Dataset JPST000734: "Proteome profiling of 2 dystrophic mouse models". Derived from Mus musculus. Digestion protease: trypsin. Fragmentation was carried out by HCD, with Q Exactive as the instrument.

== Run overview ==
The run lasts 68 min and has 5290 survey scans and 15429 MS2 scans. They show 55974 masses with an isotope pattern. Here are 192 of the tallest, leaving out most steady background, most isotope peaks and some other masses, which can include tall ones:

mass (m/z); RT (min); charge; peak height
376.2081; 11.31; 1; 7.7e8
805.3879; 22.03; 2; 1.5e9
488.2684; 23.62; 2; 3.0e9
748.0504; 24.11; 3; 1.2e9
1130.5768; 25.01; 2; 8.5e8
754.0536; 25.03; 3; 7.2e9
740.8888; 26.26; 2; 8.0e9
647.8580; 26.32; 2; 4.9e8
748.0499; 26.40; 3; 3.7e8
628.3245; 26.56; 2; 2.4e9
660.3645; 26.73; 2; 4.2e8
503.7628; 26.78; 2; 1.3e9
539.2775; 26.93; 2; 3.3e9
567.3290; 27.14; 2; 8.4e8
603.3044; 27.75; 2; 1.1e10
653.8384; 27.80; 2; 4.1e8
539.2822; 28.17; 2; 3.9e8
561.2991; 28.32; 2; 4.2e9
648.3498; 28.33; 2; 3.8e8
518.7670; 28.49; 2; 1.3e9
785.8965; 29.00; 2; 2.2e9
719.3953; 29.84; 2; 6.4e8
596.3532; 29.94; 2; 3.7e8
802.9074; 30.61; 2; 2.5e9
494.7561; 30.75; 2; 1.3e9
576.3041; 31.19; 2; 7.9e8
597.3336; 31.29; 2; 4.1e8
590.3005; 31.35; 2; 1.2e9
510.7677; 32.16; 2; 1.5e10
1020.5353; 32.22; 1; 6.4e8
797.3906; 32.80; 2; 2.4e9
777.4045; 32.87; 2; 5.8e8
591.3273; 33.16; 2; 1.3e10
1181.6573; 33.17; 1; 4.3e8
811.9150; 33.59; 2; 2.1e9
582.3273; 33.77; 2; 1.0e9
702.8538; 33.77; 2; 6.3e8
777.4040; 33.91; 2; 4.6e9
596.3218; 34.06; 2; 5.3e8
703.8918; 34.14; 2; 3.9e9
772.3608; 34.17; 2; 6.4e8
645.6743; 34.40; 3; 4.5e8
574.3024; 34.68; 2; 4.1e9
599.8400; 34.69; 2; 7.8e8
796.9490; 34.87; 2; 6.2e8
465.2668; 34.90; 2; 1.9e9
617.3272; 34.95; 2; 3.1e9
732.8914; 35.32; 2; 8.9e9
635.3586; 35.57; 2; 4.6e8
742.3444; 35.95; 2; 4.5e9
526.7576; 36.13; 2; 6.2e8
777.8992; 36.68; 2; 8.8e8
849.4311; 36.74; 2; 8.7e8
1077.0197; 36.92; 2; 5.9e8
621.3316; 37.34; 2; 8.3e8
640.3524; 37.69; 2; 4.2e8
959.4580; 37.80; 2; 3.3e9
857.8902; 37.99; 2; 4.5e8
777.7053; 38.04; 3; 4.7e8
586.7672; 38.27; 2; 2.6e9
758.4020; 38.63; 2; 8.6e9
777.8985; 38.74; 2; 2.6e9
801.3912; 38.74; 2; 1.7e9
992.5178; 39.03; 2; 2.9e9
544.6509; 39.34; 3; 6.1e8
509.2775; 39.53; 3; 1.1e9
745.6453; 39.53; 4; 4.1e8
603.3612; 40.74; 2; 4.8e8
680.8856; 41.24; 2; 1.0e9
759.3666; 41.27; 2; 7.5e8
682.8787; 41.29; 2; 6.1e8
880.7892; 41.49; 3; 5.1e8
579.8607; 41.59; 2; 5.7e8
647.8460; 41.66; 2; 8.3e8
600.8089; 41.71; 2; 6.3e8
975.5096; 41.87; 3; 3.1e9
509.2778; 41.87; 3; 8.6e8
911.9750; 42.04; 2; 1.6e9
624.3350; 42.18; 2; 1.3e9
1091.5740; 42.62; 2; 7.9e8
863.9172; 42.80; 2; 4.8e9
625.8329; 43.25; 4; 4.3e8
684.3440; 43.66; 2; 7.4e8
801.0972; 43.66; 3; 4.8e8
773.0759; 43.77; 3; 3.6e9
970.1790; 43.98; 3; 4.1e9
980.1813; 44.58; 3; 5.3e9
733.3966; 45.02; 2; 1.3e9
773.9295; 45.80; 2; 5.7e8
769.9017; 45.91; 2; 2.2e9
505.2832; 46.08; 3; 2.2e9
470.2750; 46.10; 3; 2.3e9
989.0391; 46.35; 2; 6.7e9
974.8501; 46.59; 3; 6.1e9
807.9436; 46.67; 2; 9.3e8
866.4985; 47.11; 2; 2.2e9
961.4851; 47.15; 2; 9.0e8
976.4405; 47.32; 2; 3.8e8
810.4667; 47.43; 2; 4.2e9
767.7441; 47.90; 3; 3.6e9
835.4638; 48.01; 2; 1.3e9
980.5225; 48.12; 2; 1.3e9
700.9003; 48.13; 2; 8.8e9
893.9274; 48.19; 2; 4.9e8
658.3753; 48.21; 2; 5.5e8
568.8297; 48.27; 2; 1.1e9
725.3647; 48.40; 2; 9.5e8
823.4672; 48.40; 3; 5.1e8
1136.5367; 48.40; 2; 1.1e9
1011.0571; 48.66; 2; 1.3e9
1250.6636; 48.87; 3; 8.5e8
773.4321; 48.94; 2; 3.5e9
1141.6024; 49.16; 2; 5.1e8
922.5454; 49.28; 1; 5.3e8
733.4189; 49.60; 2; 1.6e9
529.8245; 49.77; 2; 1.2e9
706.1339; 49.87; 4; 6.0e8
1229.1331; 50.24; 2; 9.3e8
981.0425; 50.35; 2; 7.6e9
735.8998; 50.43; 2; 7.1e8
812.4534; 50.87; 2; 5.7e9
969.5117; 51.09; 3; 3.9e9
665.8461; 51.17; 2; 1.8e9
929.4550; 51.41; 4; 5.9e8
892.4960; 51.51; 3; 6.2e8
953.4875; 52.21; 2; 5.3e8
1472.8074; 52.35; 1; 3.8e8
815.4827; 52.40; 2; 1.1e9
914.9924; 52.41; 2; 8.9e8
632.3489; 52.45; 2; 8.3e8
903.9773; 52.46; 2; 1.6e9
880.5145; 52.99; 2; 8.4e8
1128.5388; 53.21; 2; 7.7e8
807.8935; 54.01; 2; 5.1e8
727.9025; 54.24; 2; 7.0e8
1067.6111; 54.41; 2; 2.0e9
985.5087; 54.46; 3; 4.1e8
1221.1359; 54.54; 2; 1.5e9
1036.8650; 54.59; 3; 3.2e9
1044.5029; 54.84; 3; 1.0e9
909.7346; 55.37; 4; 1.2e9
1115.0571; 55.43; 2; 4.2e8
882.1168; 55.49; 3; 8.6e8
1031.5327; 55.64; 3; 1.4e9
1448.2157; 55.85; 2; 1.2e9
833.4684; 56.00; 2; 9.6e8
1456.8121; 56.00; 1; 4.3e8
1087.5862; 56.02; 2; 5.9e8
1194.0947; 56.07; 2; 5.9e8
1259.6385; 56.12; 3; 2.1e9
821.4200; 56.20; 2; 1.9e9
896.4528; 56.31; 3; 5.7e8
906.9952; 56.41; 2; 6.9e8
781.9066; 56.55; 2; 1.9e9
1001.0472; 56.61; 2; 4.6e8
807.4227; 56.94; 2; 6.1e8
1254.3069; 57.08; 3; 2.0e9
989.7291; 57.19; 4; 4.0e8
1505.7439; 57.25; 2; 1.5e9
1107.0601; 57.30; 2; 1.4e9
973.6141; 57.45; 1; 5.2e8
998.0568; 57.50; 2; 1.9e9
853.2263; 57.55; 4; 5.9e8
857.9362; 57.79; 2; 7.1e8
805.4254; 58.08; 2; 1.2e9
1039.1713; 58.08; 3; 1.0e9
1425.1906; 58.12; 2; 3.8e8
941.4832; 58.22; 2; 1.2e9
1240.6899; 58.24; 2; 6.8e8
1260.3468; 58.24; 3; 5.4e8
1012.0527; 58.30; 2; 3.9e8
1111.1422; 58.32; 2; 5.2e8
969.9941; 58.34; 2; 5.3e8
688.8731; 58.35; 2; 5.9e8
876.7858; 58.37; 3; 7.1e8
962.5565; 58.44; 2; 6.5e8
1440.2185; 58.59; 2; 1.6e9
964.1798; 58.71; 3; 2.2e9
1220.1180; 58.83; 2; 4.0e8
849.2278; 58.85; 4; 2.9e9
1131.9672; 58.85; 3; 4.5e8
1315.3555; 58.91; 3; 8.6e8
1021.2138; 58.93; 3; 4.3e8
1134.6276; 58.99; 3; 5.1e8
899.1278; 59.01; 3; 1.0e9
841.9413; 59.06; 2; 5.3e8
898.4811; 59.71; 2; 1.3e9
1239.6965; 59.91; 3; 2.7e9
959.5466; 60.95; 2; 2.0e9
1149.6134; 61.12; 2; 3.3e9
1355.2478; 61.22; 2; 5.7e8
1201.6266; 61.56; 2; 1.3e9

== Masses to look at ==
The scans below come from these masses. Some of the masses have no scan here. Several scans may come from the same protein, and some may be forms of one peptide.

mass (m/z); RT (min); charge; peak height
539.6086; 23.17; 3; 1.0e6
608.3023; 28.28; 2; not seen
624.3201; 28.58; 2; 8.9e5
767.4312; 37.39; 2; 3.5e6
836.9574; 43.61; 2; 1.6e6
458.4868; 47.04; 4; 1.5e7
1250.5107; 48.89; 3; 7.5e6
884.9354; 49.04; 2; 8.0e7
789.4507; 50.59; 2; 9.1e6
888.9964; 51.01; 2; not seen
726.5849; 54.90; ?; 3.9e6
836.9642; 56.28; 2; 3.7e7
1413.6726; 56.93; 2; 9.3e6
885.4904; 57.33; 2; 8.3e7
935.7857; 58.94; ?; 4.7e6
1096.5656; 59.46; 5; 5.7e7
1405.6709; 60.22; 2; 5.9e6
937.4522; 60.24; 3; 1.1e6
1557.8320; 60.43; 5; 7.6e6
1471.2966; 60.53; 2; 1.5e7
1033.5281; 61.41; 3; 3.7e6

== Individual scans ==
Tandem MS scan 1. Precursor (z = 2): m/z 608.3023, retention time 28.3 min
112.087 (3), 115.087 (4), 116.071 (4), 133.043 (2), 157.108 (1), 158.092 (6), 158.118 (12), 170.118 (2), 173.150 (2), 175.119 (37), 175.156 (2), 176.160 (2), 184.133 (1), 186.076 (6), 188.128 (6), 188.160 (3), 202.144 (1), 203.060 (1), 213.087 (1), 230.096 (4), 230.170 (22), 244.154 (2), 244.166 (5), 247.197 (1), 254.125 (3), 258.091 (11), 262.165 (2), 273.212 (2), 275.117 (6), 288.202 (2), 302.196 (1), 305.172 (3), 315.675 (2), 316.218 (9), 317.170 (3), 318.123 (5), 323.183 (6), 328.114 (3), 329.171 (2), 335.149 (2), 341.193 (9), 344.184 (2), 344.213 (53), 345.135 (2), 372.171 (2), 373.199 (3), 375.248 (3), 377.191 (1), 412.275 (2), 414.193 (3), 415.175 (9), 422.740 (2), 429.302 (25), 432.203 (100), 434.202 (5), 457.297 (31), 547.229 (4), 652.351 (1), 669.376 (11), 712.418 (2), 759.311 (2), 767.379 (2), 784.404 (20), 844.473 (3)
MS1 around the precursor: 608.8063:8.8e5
Fragment ions:
175.119 → y1
335.149 → y2
432.203 → y3
547.229 → y4
759.311 → y6
344.213 → b1
457.297 → b2
669.376 → b4
784.404 → b5
157.108 → y1-H2O
158.092 → y1-NH3
318.123 → y2-NH3
414.193 → y3-H2O
415.175 → y3-NH3
652.351 → b4-NH3
767.379 → b5-NH3
316.218 → a1
429.302 → a2
213.087 → int. PD
230.096 → int. PC(+57.02)-CO
258.091 → int. PC(+57.02)
328.114 → int. PDD
112.087 → imm R-NH3
133.043 → imm C(cam)
230.170 → cleaved tag
Putative IDs:
  (+229.16)-NIPDDPC(+57.02)R (very strong, 99%)

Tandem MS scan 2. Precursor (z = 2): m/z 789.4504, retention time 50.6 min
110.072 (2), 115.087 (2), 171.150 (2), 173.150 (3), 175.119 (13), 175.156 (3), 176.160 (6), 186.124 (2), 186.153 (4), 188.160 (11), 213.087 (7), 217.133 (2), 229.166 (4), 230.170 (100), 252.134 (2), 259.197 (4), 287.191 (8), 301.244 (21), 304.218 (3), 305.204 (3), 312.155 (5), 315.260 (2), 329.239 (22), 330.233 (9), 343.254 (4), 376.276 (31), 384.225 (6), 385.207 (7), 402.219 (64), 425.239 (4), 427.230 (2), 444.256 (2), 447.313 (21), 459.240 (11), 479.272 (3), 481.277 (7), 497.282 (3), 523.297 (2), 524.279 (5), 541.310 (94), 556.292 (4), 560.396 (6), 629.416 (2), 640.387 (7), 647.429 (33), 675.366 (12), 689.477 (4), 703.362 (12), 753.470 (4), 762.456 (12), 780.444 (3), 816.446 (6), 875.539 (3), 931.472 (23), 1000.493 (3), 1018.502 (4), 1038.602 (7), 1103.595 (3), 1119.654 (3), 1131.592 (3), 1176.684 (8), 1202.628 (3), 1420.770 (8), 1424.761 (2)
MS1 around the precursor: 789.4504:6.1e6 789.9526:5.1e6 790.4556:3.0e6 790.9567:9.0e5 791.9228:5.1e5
Fragment ions:
376.276 → y1
447.313 → y2
560.396 → y3
647.429 → y4
762.456 → y5
875.539 → y6
1119.654 → y8
1176.684 → y9
287.191 → b1
402.219 → b2
459.240 → b3
556.292 → b4
703.362 → b5
816.446 → b6
931.472 → b7
1018.502 → b8
1131.592 → b9
1202.628 → b10
629.416 → y4-H2O
1000.493 → b8-H2O
259.197 → a1
675.366 → a5
1103.595 → a9
780.444 → parent-H2O²⁺
230.170 → cleaved tag
Putative IDs:
  (+229.16)-GDGPFIDSLAK(+229.16) (very strong, 99%)

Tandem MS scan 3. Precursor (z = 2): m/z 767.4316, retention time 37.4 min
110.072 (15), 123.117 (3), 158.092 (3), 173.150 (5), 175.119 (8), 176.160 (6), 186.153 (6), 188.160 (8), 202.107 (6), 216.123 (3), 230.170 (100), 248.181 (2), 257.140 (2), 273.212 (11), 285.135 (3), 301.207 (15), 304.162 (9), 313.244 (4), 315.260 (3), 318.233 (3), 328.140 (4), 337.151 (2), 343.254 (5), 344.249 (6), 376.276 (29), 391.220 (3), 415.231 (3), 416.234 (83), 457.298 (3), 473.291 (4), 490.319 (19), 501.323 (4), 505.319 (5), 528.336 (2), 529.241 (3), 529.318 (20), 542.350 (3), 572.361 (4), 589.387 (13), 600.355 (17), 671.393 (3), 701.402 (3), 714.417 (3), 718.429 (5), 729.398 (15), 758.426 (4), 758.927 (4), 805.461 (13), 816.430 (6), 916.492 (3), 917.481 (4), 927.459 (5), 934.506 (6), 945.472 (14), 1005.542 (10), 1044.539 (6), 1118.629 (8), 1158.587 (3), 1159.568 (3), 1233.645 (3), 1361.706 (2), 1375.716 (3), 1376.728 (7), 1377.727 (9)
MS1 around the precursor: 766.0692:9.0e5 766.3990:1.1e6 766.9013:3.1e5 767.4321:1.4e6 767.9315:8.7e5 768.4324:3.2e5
Fragment ions:
376.276 → y1
490.319 → y2
589.387 → y3
718.429 → y4
805.461 → y5
934.506 → y6
1005.542 → y7
1118.629 → y8
1233.645 → y9
301.207 → b1
416.234 → b2
529.318 → b3
600.355 → b4
729.398 → b5
816.430 → b6
945.472 → b7
1044.539 → b8
1158.587 → b9
473.291 → y2-NH3
572.361 → y3-NH3
701.402 → y4-NH3
916.492 → y6-H2O
917.481 → y6-NH3
927.459 → b7-H2O
273.212 → a1
501.323 → a3
758.426 → parent-H2O²⁺
230.170 → cleaved tag
758.927 → parent-H2O²⁺ M+1
Putative IDs:
  (+229.16)-ADIAESQ(+0.98)VNK(+229.16) (very strong, 99%)

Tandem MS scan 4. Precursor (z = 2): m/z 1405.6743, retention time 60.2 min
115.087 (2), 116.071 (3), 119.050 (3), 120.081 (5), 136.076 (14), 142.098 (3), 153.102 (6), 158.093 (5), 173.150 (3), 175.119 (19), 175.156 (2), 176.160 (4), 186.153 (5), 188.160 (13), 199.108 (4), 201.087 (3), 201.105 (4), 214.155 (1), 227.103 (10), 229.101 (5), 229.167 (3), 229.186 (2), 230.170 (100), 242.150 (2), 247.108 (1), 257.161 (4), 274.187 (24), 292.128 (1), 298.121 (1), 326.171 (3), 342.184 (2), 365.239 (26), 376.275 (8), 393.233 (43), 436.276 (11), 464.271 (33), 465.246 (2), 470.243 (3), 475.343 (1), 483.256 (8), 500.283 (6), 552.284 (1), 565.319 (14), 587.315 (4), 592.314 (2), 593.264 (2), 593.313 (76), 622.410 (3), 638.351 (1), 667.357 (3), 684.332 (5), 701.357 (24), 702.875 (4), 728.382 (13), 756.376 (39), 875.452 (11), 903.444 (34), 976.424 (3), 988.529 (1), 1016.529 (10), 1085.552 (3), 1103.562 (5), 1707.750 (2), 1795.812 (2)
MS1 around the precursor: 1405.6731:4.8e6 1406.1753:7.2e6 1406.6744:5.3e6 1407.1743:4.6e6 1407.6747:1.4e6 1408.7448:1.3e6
Fragment ions:
175.119 → y1
274.187 → y2
500.283 → y4
587.315 → y5
701.357 → y6
976.424 → y8
393.233 → b1
464.271 → b2
593.313 → b3
756.376 → b4
903.444 → b5
1016.529 → b6
1103.562 → b7
158.093 → y1-NH3
257.161 → y2-NH3
483.256 → y4-NH3
684.332 → y6-NH3
1085.552 → b7-H2O
365.239 → a1
436.276 → a2
565.319 → a3
728.382 → a4
875.452 → a5
988.529 → a6
199.108 → int. PE-CO
201.087 → int. AE
201.105 → int. PM-CO
214.155 → int. LQ-CO
227.103 → int. PE
229.101 → int. PM
242.150 → int. LQ
292.128 → int. QY
326.171 → int. PEV
342.184 → int. PML
470.243 → int. PMLQ
120.081 → imm F
136.076 → imm Y
230.170 → cleaved tag
Putative IDs:
  (+229.16)-YAEYFISPMLQYVC(+57.02)DNSPEVR (very strong, 99%)

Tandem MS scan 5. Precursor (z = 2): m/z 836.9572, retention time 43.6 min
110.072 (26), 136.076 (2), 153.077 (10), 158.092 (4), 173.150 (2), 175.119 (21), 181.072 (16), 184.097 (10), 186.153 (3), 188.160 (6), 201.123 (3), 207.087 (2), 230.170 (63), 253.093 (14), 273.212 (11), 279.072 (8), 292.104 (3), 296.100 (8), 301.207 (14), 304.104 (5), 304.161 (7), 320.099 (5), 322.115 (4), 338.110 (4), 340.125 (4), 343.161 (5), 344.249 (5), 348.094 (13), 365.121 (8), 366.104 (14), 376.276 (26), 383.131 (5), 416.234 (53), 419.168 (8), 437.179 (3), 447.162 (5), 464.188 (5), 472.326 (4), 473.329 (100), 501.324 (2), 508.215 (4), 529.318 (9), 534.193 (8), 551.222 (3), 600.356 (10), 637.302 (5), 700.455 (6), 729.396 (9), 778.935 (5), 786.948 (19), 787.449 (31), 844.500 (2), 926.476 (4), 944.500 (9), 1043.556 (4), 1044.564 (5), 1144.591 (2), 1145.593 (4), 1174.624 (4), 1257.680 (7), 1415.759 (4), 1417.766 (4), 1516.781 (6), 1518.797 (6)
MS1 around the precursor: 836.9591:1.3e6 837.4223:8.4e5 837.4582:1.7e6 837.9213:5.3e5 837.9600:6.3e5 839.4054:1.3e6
Relative to scan 3, this peptide measures about 139.05 Da heavier. Recurring here: that scan's b1, b2, b3, b4 and b5. Moved by the same mass: scan 3's y7 to 1144.591 (y9 here), y8 to 1257.680 (y10 here).
Fragment ions:
175.119 → y1
1144.591 → y9
1257.680 → y10
301.207 → b1
416.234 → b2
529.318 → b3
600.356 → b4
729.396 → b5
1043.556 → b8
158.092 → y1-NH3
926.476 → b7-H2O
273.212 → a1
501.324 → a3
230.170 → cleaved tag
Putative IDs:
  (+229.16)-ADIAESQVNK(+100.02)LR (strong, 90%)

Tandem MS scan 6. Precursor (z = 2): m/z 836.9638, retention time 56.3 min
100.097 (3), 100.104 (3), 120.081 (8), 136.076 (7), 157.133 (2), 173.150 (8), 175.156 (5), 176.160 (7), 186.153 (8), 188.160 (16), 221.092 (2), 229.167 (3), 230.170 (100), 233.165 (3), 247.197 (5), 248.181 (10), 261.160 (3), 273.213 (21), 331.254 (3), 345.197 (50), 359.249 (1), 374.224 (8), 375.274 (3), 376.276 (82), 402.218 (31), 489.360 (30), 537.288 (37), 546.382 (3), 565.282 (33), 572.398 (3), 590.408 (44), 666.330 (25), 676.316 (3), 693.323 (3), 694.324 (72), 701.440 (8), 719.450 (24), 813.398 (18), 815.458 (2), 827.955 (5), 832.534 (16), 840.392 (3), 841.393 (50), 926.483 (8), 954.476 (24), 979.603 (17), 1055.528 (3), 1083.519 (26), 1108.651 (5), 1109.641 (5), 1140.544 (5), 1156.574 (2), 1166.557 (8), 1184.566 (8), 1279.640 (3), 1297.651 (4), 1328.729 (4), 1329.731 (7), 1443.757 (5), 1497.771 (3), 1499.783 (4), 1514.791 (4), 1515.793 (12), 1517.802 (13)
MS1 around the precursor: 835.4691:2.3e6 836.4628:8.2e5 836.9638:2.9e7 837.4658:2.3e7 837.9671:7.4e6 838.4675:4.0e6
Fragment ions:
376.276 → y1
489.360 → y2
590.408 → y3
719.450 → y4
832.534 → y5
979.603 → y6
1108.651 → y7
1328.729 → y9
345.197 → b1
402.218 → b2
565.282 → b3
694.324 → b4
841.393 → b5
954.476 → b6
1083.519 → b7
1184.566 → b8
1297.651 → b9
359.249 → y1-NH3
572.398 → y3-H2O
701.440 → y4-H2O
676.316 → b4-H2O
1166.557 → b8-H2O
1279.640 → b9-H2O
374.224 → a2
537.288 → a3
666.330 → a4
813.398 → a5
926.483 → a6
1055.528 → a7
1156.574 → a8
827.955 → parent-H2O²⁺
221.092 → int. GY
233.165 → int. FL-CO
261.160 → int. FL
120.081 → imm F
136.076 → imm Y
230.170 → cleaved tag
Putative IDs:
  (+229.16)-DGYEFLETLK(+229.16) (very strong, 99%)

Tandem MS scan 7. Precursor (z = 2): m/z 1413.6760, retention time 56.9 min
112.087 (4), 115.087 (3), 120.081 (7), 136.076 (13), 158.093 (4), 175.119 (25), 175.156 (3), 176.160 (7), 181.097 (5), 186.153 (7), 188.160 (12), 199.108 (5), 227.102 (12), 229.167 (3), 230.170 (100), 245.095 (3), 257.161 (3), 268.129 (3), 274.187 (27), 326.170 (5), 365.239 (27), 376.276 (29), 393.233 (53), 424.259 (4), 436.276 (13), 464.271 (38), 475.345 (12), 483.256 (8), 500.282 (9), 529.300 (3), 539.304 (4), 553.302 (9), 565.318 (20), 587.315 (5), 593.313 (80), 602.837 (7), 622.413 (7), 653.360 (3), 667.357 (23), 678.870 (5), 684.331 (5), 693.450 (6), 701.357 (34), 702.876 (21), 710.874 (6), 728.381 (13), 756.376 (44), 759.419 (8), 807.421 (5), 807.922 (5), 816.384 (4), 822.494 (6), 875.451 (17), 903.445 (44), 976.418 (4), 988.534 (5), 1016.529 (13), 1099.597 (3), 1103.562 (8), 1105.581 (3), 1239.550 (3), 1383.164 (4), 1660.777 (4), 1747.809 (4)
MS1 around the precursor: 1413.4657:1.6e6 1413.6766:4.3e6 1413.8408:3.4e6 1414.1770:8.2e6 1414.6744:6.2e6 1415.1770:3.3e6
Relative to scan 4, the neutral mass is about 16.00 Da heavier. Shared peaks include that scan's b6, b7, y1, y2, y4, y5, y6 and y8.
Fragment ions:
175.119 → y1
274.187 → y2
500.282 → y4
587.315 → y5
701.357 → y6
816.384 → y7
976.418 → y8
393.233 → b1
464.271 → b2
593.313 → b3
756.376 → b4
903.445 → b5
1016.529 → b6
1103.562 → b7
158.093 → y1-NH3
257.161 → y2-NH3
483.256 → y4-NH3
684.331 → y6-NH3
365.239 → a1
436.276 → a2
565.318 → a3
728.381 → a4
875.451 → a5
988.534 → a6
199.108 → int. PE-CO
227.102 → int. PE
245.095 → int. PM(+15.99)
326.170 → int. PEV
112.087 → imm R-NH3
120.081 → imm F
136.076 → imm Y
230.170 → cleaved tag
Putative IDs:
  (+229.16)-YAEYFISPM(+15.99)LQYVC(+57.02)DNSPEVR (very strong, 99%)

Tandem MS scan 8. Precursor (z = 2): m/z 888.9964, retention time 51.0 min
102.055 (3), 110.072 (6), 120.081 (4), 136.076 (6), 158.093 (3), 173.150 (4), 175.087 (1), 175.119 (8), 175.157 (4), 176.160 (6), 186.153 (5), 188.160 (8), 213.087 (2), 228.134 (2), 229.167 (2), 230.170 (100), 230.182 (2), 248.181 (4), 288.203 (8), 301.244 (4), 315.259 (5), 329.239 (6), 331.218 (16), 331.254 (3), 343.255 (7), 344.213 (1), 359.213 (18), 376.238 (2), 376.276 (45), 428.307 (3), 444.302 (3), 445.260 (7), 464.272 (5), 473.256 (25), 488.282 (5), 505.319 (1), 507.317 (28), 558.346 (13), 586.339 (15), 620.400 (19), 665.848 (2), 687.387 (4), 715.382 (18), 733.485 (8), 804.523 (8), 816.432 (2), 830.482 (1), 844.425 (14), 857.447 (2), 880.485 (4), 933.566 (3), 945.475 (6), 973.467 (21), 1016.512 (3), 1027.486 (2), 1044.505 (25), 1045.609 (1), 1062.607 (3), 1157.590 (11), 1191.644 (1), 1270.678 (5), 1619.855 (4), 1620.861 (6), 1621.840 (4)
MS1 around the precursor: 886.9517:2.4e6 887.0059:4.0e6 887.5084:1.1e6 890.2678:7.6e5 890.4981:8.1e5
Fragment ions:
376.276 → y1
507.317 → y2
620.400 → y3
733.485 → y4
804.523 → y5
933.566 → y6
1062.607 → y7
1191.644 → y8
359.213 → b1
473.256 → b2
586.339 → b3
715.382 → b4
844.425 → b5
973.467 → b6
1044.505 → b7
1157.590 → b8
1270.678 → b9
1027.486 → b7-NH3
331.218 → a1
445.260 → a2
558.346 → a3
687.387 → a4
816.432 → a5
945.475 → a6
1016.512 → a7
880.485 → parent-NH3²⁺
228.134 → int. NL
102.055 → imm E
230.170 → cleaved tag
Putative IDs:
  (+229.16)-ENLEEEAIIMK(+229.16) (very strong, 99%)

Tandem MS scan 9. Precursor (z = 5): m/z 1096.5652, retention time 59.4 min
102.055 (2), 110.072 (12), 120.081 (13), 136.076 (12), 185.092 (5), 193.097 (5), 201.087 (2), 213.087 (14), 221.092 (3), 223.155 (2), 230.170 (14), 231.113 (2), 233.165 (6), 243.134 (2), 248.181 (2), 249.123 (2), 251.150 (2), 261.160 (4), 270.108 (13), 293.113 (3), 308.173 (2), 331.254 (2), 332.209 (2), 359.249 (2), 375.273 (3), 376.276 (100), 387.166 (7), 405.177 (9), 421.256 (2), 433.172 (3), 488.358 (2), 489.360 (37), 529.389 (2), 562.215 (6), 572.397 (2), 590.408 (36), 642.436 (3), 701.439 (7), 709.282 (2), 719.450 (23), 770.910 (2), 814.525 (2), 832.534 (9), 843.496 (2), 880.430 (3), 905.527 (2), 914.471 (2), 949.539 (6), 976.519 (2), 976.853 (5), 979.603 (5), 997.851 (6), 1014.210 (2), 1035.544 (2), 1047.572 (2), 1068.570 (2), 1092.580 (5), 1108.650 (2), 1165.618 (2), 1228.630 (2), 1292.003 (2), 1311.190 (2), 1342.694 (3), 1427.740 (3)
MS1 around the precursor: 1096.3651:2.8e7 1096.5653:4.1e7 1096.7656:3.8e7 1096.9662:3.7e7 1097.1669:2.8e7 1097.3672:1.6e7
Fragment ions:
376.276 → y1
489.360 → y2
590.408 → y3
719.450 → y4
832.534 → y5
979.603 → y6
1108.650 → y7
770.910 → y11²⁺
529.389 → b3²⁺
642.436 → b5²⁺
905.527 → b9²⁺
1228.630 → b14²⁺
1342.694 → b16²⁺
914.471 → b17³⁺
1427.740 → b18²⁺
997.851 → b19³⁺
1035.544 → b20³⁺
1068.570 → b21³⁺
359.249 → y1-NH3
572.397 → y3-H2O
701.439 → y4-H2O
814.525 → y5-H2O
185.092 → int. DP-CO
193.097 → int. GY-CO
201.087 → int. AE
213.087 → int. DP
221.092 → int. GY
223.155 → int. IH-CO
233.165 → int. FL-CO
243.134 → int. LE
251.150 → int. IH
261.160 → int. FL
270.108 → int. PDG
293.113 → int. YE
308.173 → int. GIH
421.256 → int. GIHI
433.172 → int. PDGY
562.215 → int. PDGYE
709.282 → int. PDGYEF
102.055 → imm E
110.072 → imm H
120.081 → imm F
136.076 → imm Y
230.170 → cleaved tag
Putative IDs:
  (+229.16)-K(+229.16)LK(+229.16)PESM(+15.99)YETWEDDLDGIHIVAFAEEADPDGYEFLETLK(+229.16) picked at isotope +2 (strong, 85%)
  (+229.16)-K(+229.16)LK(+229.16)PESMYETW(+15.99)EDDLDGIHIVAFAEEADPDGYEFLETLK(+229.16) picked at isotope +2 (very weak, 5%)

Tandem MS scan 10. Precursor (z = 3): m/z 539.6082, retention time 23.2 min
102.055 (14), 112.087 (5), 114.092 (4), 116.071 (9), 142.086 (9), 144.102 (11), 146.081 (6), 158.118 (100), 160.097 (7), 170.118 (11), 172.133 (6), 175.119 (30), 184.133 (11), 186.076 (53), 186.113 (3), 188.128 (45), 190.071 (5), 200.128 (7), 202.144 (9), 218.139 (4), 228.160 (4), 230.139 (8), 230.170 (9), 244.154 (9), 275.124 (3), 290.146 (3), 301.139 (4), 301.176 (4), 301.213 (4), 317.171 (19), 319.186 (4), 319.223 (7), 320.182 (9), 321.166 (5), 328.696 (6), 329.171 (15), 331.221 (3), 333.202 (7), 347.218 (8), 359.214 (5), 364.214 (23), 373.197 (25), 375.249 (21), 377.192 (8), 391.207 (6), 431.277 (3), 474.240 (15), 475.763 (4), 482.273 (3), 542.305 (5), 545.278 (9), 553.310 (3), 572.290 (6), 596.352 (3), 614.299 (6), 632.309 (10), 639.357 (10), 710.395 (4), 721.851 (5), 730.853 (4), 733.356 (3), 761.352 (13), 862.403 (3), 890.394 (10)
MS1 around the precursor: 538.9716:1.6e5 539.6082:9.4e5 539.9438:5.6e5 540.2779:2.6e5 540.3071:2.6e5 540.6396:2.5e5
Fragment ions:
175.119 → y1
290.146 → y2
328.696 → y5²⁺
364.214 → y6²⁺
572.290 → y10²⁺
359.214 → b1
474.240 → b2
545.278 → b3
632.309 → b4
761.352 → b5
890.394 → b6
721.851 → b11²⁺
542.305 → y4-NH3
639.357 → y5-NH3
320.182 → y5-NH3²⁺
710.395 → y6-NH3
614.299 → b4-H2O
331.221 → a1
733.356 → a5
862.403 → a6
482.273 → int. PLRD
102.055 → imm E
112.087 → imm R-NH3
230.170 → cleaved tag
Putative IDs:
  (+229.16)-EDASEEAPLRDR (very strong, 99%)

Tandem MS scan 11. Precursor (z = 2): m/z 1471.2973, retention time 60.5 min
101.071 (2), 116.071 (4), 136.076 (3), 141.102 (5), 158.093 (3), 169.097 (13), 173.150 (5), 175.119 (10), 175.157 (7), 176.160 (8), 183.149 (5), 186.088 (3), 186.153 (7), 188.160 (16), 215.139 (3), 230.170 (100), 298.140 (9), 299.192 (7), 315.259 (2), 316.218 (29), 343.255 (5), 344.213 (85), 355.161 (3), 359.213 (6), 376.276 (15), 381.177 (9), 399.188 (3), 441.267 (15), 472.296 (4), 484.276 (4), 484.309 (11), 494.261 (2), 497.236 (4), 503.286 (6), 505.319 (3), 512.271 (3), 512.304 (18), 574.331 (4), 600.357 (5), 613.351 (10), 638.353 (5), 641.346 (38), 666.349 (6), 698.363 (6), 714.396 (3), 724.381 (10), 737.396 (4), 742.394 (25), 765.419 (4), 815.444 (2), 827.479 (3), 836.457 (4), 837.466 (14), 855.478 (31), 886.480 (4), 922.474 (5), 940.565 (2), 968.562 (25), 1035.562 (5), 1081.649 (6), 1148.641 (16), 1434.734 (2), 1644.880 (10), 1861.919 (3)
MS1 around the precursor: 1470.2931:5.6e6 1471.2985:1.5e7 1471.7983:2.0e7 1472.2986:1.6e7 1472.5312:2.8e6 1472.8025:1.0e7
Fragment ions:
175.119 → y1
574.331 → y5
737.396 → y6
922.474 → y8
1035.562 → y9
1148.641 → y10
1434.734 → y13
1644.880 → y15
344.213 → b1
441.267 → b2
512.304 → b3
641.346 → b4
742.394 → b5
855.478 → b6
968.562 → b7
1081.649 → b8
158.093 → y1-NH3
724.381 → b5-H2O
837.466 → b6-H2O
316.218 → a1
484.309 → a3
613.351 → a4
714.396 → a5
827.479 → a6
940.565 → a7
141.102 → int. PA-CO
169.097 → int. PA
186.088 → int. GQ
215.139 → int. TL
298.140 → int. PAE
399.188 → int. PAET
497.236 → int. PLNGD
512.271 → int. PAETL
101.071 → imm Q
136.076 → imm Y
230.170 → cleaved tag
Putative IDs:
  (+229.16)-NPAETLLLSEPLNGDLLGQYSQLAR (very strong, 99%)

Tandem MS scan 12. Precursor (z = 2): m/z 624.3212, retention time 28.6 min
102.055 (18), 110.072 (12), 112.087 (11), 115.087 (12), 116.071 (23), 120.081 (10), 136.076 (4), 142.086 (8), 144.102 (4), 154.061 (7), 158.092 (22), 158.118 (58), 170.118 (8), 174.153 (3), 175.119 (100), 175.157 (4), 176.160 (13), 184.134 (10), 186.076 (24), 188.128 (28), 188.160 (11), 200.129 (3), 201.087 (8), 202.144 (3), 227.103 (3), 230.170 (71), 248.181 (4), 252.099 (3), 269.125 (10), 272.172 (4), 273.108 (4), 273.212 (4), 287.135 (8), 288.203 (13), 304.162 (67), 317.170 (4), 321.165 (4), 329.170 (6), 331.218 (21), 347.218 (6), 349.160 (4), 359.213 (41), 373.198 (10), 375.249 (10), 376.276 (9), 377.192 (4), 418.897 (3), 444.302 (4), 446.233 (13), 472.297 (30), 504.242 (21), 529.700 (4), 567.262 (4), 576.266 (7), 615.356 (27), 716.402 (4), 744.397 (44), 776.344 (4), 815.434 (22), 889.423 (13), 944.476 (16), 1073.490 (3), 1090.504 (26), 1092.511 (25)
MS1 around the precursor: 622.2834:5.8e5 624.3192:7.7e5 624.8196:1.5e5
Fragment ions:
175.119 → y1
304.162 → y2
504.242 → y4
776.344 → y6
889.423 → y7
359.213 → b1
472.297 → b2
615.356 → b3
744.397 → b4
944.476 → b6
158.092 → y1-NH3
287.135 → y2-NH3
331.218 → a1
444.302 → a2
716.402 → a4
201.087 → int. EA
273.108 → int. E(+14.02)E
102.055 → imm E
112.087 → imm R-NH3
230.170 → cleaved tag
Putative IDs:
  (+229.16)-EIE(+14.02)EEAER (moderate, 80%)
  (+229.16)-EIE(+14.02)EAEER (very weak, 5%)

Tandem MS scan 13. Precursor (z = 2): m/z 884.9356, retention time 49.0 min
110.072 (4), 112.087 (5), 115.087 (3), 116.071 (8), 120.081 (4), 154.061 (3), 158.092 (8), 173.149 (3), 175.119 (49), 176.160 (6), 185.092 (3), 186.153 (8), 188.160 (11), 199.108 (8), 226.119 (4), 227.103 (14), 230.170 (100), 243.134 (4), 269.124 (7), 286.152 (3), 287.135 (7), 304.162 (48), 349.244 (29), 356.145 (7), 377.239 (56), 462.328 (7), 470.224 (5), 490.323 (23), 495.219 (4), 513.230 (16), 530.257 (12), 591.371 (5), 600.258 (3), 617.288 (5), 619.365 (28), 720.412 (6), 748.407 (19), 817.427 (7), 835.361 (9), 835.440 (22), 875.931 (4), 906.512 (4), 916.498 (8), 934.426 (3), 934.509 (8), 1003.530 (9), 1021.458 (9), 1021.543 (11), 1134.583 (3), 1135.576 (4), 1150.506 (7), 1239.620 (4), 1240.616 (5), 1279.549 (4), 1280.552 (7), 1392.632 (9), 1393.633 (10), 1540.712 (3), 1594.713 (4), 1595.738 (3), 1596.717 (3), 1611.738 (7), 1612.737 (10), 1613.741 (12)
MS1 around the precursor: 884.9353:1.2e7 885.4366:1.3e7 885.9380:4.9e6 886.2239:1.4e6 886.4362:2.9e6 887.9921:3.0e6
Fragment ions:
175.119 → y1
304.162 → y2
530.257 → y4
617.288 → y5
835.361 → y7
934.426 → y8
1021.458 → y9
1150.506 → y10
1279.549 → y11
1392.632 → y12
377.239 → b1
490.323 → b2
619.365 → b3
748.407 → b4
835.440 → b5
934.509 → b6
1021.543 → b7
1239.620 → b9
158.092 → y1-NH3
286.152 → y2-H2O
287.135 → y2-NH3
513.230 → y4-NH3
600.258 → y5-NH3
817.427 → b5-H2O
916.498 → b6-H2O
1003.530 → b7-H2O
349.244 → a1
462.328 → a2
591.371 → a3
720.412 → a4
906.512 → a6
875.931 → parent-H2O²⁺
185.092 → int. SP
199.108 → int. PE-CO
227.103 → int. PE
243.134 → int. LE
356.145 → int. PEE
112.087 → imm R-NH3
120.081 → imm F
230.170 → cleaved tag
1240.616 → b9 M+1
1393.633 → y12 M+1
Putative IDs:
  (+229.16)-FLEESVSMSPEER (very strong, 99%)

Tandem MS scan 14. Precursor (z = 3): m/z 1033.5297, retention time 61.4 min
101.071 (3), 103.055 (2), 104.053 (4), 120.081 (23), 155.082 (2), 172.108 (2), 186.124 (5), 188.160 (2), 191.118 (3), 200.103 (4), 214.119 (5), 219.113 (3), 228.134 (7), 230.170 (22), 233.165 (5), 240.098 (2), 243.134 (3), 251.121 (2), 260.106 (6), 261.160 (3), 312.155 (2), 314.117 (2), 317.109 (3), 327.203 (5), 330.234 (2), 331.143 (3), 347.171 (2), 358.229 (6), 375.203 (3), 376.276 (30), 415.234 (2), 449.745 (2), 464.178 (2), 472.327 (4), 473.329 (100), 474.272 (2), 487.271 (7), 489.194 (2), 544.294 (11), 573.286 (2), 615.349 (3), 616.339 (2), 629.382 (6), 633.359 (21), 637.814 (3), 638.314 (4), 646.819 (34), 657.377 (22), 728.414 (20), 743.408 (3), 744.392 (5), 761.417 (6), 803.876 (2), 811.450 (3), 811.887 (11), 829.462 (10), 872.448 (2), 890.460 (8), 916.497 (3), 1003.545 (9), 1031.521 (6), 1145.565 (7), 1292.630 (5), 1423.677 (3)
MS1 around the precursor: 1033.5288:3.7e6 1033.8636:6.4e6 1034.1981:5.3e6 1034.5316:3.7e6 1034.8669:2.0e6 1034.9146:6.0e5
Fragment ions:
376.276 → y1
473.329 → y2
633.359 → y3
761.417 → y4
890.460 → y5
1003.545 → y6
358.229 → b1
487.271 → b2
544.294 → b3
657.377 → b4
728.414 → b5
829.462 → b6
916.497 → b7
1031.521 → b8
1145.565 → b9
1292.630 → b10
1423.677 → b11
615.349 → y3-H2O
616.339 → y3-NH3
743.408 → y4-H2O
744.392 → y4-NH3
872.448 → y5-H2O
811.450 → b6-H2O
330.234 → a1
629.382 → a4
172.108 → int. QA-CO
186.124 → int. NV-CO
191.118 → int. AF-CO
200.103 → int. QA
214.119 → int. NV
219.113 → int. AF
228.134 → int. LN
233.165 → int. FL-CO
243.134 → int. LE
260.106 → int. MQ
261.160 → int. FL
317.109 → int. SDN
327.203 → int. LNV
331.143 → int. MQA
347.171 → int. QAF
375.203 → int. FLN
464.178 → int. SDNF
474.272 → int. FLNV
101.071 → imm Q
104.053 → imm M
120.081 → imm F
230.170 → cleaved tag
Putative IDs:
  (+229.16)-QEGIATSDNFMQAFLNVLEQC(+57.02)PK(+229.16) (very strong, 99%)

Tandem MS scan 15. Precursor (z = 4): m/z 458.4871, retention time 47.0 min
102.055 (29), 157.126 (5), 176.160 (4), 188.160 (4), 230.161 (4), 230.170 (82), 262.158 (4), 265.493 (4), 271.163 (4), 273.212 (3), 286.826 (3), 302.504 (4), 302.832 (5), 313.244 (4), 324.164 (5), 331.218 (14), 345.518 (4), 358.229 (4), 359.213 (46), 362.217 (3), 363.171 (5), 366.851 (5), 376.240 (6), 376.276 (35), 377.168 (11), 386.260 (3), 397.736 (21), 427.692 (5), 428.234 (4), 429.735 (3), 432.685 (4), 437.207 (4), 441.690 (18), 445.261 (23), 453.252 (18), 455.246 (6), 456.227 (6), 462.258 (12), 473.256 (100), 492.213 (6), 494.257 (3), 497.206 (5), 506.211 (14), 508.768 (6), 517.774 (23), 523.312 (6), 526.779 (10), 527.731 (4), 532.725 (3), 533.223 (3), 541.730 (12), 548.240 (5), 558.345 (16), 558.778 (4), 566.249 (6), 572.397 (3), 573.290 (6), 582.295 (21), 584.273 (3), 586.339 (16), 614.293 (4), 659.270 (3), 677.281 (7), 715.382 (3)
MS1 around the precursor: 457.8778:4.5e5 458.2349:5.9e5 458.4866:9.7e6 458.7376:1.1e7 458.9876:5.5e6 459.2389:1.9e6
Fragment ions: none made
Putative IDs: unknown

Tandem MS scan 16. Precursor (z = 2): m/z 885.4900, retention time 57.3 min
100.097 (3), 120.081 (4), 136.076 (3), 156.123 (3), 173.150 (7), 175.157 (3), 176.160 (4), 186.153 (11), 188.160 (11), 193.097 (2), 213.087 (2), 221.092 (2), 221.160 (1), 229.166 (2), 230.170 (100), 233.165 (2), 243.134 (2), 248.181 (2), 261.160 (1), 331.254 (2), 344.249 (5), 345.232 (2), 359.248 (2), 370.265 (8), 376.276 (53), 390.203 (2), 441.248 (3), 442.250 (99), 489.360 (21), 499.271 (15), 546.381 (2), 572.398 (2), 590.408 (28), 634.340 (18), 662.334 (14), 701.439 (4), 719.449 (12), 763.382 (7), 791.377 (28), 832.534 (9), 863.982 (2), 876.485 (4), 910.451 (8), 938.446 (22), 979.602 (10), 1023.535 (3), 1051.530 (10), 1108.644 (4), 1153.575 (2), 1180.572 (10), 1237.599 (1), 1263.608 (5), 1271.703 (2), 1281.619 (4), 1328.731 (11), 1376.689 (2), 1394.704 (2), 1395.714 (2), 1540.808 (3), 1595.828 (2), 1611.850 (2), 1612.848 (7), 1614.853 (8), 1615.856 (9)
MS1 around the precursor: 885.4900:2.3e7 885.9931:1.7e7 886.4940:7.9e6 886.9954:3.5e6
Relative to scan 6, the neutral mass is about 97.05 Da heavier. Recurring here: that scan's y1, y2, y3, y4, y5, y6, y7 and y9. Moved by the same mass: that scan's b1 to 442.250 (b2 here), b2 to 499.271 (b3 here), b3 to 662.334 (b4 here), b4 to 791.377 (b5 here), b5 to 938.446 (b6 here).
Fragment ions:
376.276 → y1
489.360 → y2
590.408 → y3
719.449 → y4
832.534 → y5
979.602 → y6
1108.644 → y7
1271.703 → y8
1328.731 → y9
442.250 → b2
499.271 → b3
662.334 → b4
791.377 → b5
938.446 → b6
1051.530 → b7
1180.572 → b8
1281.619 → b9
1394.704 → b10
359.248 → y1-NH3
572.398 → y3-H2O
701.439 → y4-H2O
1263.608 → b9-H2O
1376.689 → b10-H2O
634.340 → a4
763.382 → a5
910.451 → a6
1023.535 → a7
876.485 → parent-H2O²⁺
193.097 → int. GY-CO
221.092 → int. GY
233.165 → int. FL-CO
243.134 → int. LE
261.160 → int. FL
390.203 → int. EFL
120.081 → imm F
136.076 → imm Y
230.170 → cleaved tag
1395.714 → b10 M+1
Putative IDs:
  (+229.16)-PDGYEFLETLK(+229.16) (very strong, 99%)

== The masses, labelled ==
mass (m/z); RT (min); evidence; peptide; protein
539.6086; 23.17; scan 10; (+229.16)-EDASEEAPLRDR; Srl
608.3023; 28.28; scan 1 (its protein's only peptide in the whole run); (+229.16)-NIPDDPC(+57.02)R; Zzef1 (rests on one peptide)
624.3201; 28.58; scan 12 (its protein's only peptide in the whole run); (+229.16)-EIE(+14.02)EEAER (uncertain); Incenp, if the peptide is right (rests on one peptide)
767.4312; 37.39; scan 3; (+229.16)-ADIAESQ(+0.98)VNK(+229.16); Myh4 (or a close relative)
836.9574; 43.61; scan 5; (+229.16)-ADIAESQVNK(+100.02)LR; Myh4 (or a close relative)
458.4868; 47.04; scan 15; unlabelled; -
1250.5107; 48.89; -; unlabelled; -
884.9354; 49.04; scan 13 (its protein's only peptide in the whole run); (+229.16)-FLEESVSMSPEER; Uchl3 (or a close relative) (rests on one peptide)
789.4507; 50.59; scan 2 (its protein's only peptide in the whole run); (+229.16)-GDGPFIDSLAK(+229.16); Arpin (rests on one peptide)
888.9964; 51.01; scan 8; (+229.16)-ENLEEEAIIMK(+229.16); Ndufa13
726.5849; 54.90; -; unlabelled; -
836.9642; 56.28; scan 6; (+229.16)-DGYEFLETLK(+229.16); Casq1
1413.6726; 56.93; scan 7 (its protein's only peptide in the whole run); (+229.16)-YAEYFISPM(+15.99)LQYVC(+57.02)DNSPEVR; Ipo5 (rests on one peptide)
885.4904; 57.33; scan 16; (+229.16)-PDGYEFLETLK(+229.16); Casq1
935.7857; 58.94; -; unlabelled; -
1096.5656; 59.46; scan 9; (+229.16)-K(+229.16)LK(+229.16)PESM(+15.99)YETWEDDLDGIHIVAFAEEADPDGYEFLETLK(+229.16) picked at isotope +2 (site uncertain); Casq1
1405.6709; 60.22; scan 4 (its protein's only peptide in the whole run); (+229.16)-YAEYFISPMLQYVC(+57.02)DNSPEVR; Ipo5 (rests on one peptide)
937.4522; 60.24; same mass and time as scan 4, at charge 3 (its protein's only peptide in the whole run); (+229.16)-YAEYFISPMLQYVC(+57.02)DNSPEVR; Ipo5 (rests on one peptide)
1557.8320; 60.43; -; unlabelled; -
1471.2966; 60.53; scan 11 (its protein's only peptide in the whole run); (+229.16)-NPAETLLLSEPLNGDLLGQYSQLAR; Nit1 (rests on one peptide)
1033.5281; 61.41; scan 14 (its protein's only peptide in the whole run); (+229.16)-QEGIATSDNFMQAFLNVLEQC(+57.02)PK(+229.16); Eif4g2 (rests on one peptide)

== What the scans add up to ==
- Scans 3 and 5: 2 peptides of Myosin-4 (Myh4, Q5SX39). These scans cover residues 1914-1925 of its 1939 residues. Each could also come from a close relative.
- Scans 6, 9 and 16: 3 peptides of Calsequestrin-1 (Casq1, O09165). These scans cover residues 266-304 of its 405 residues.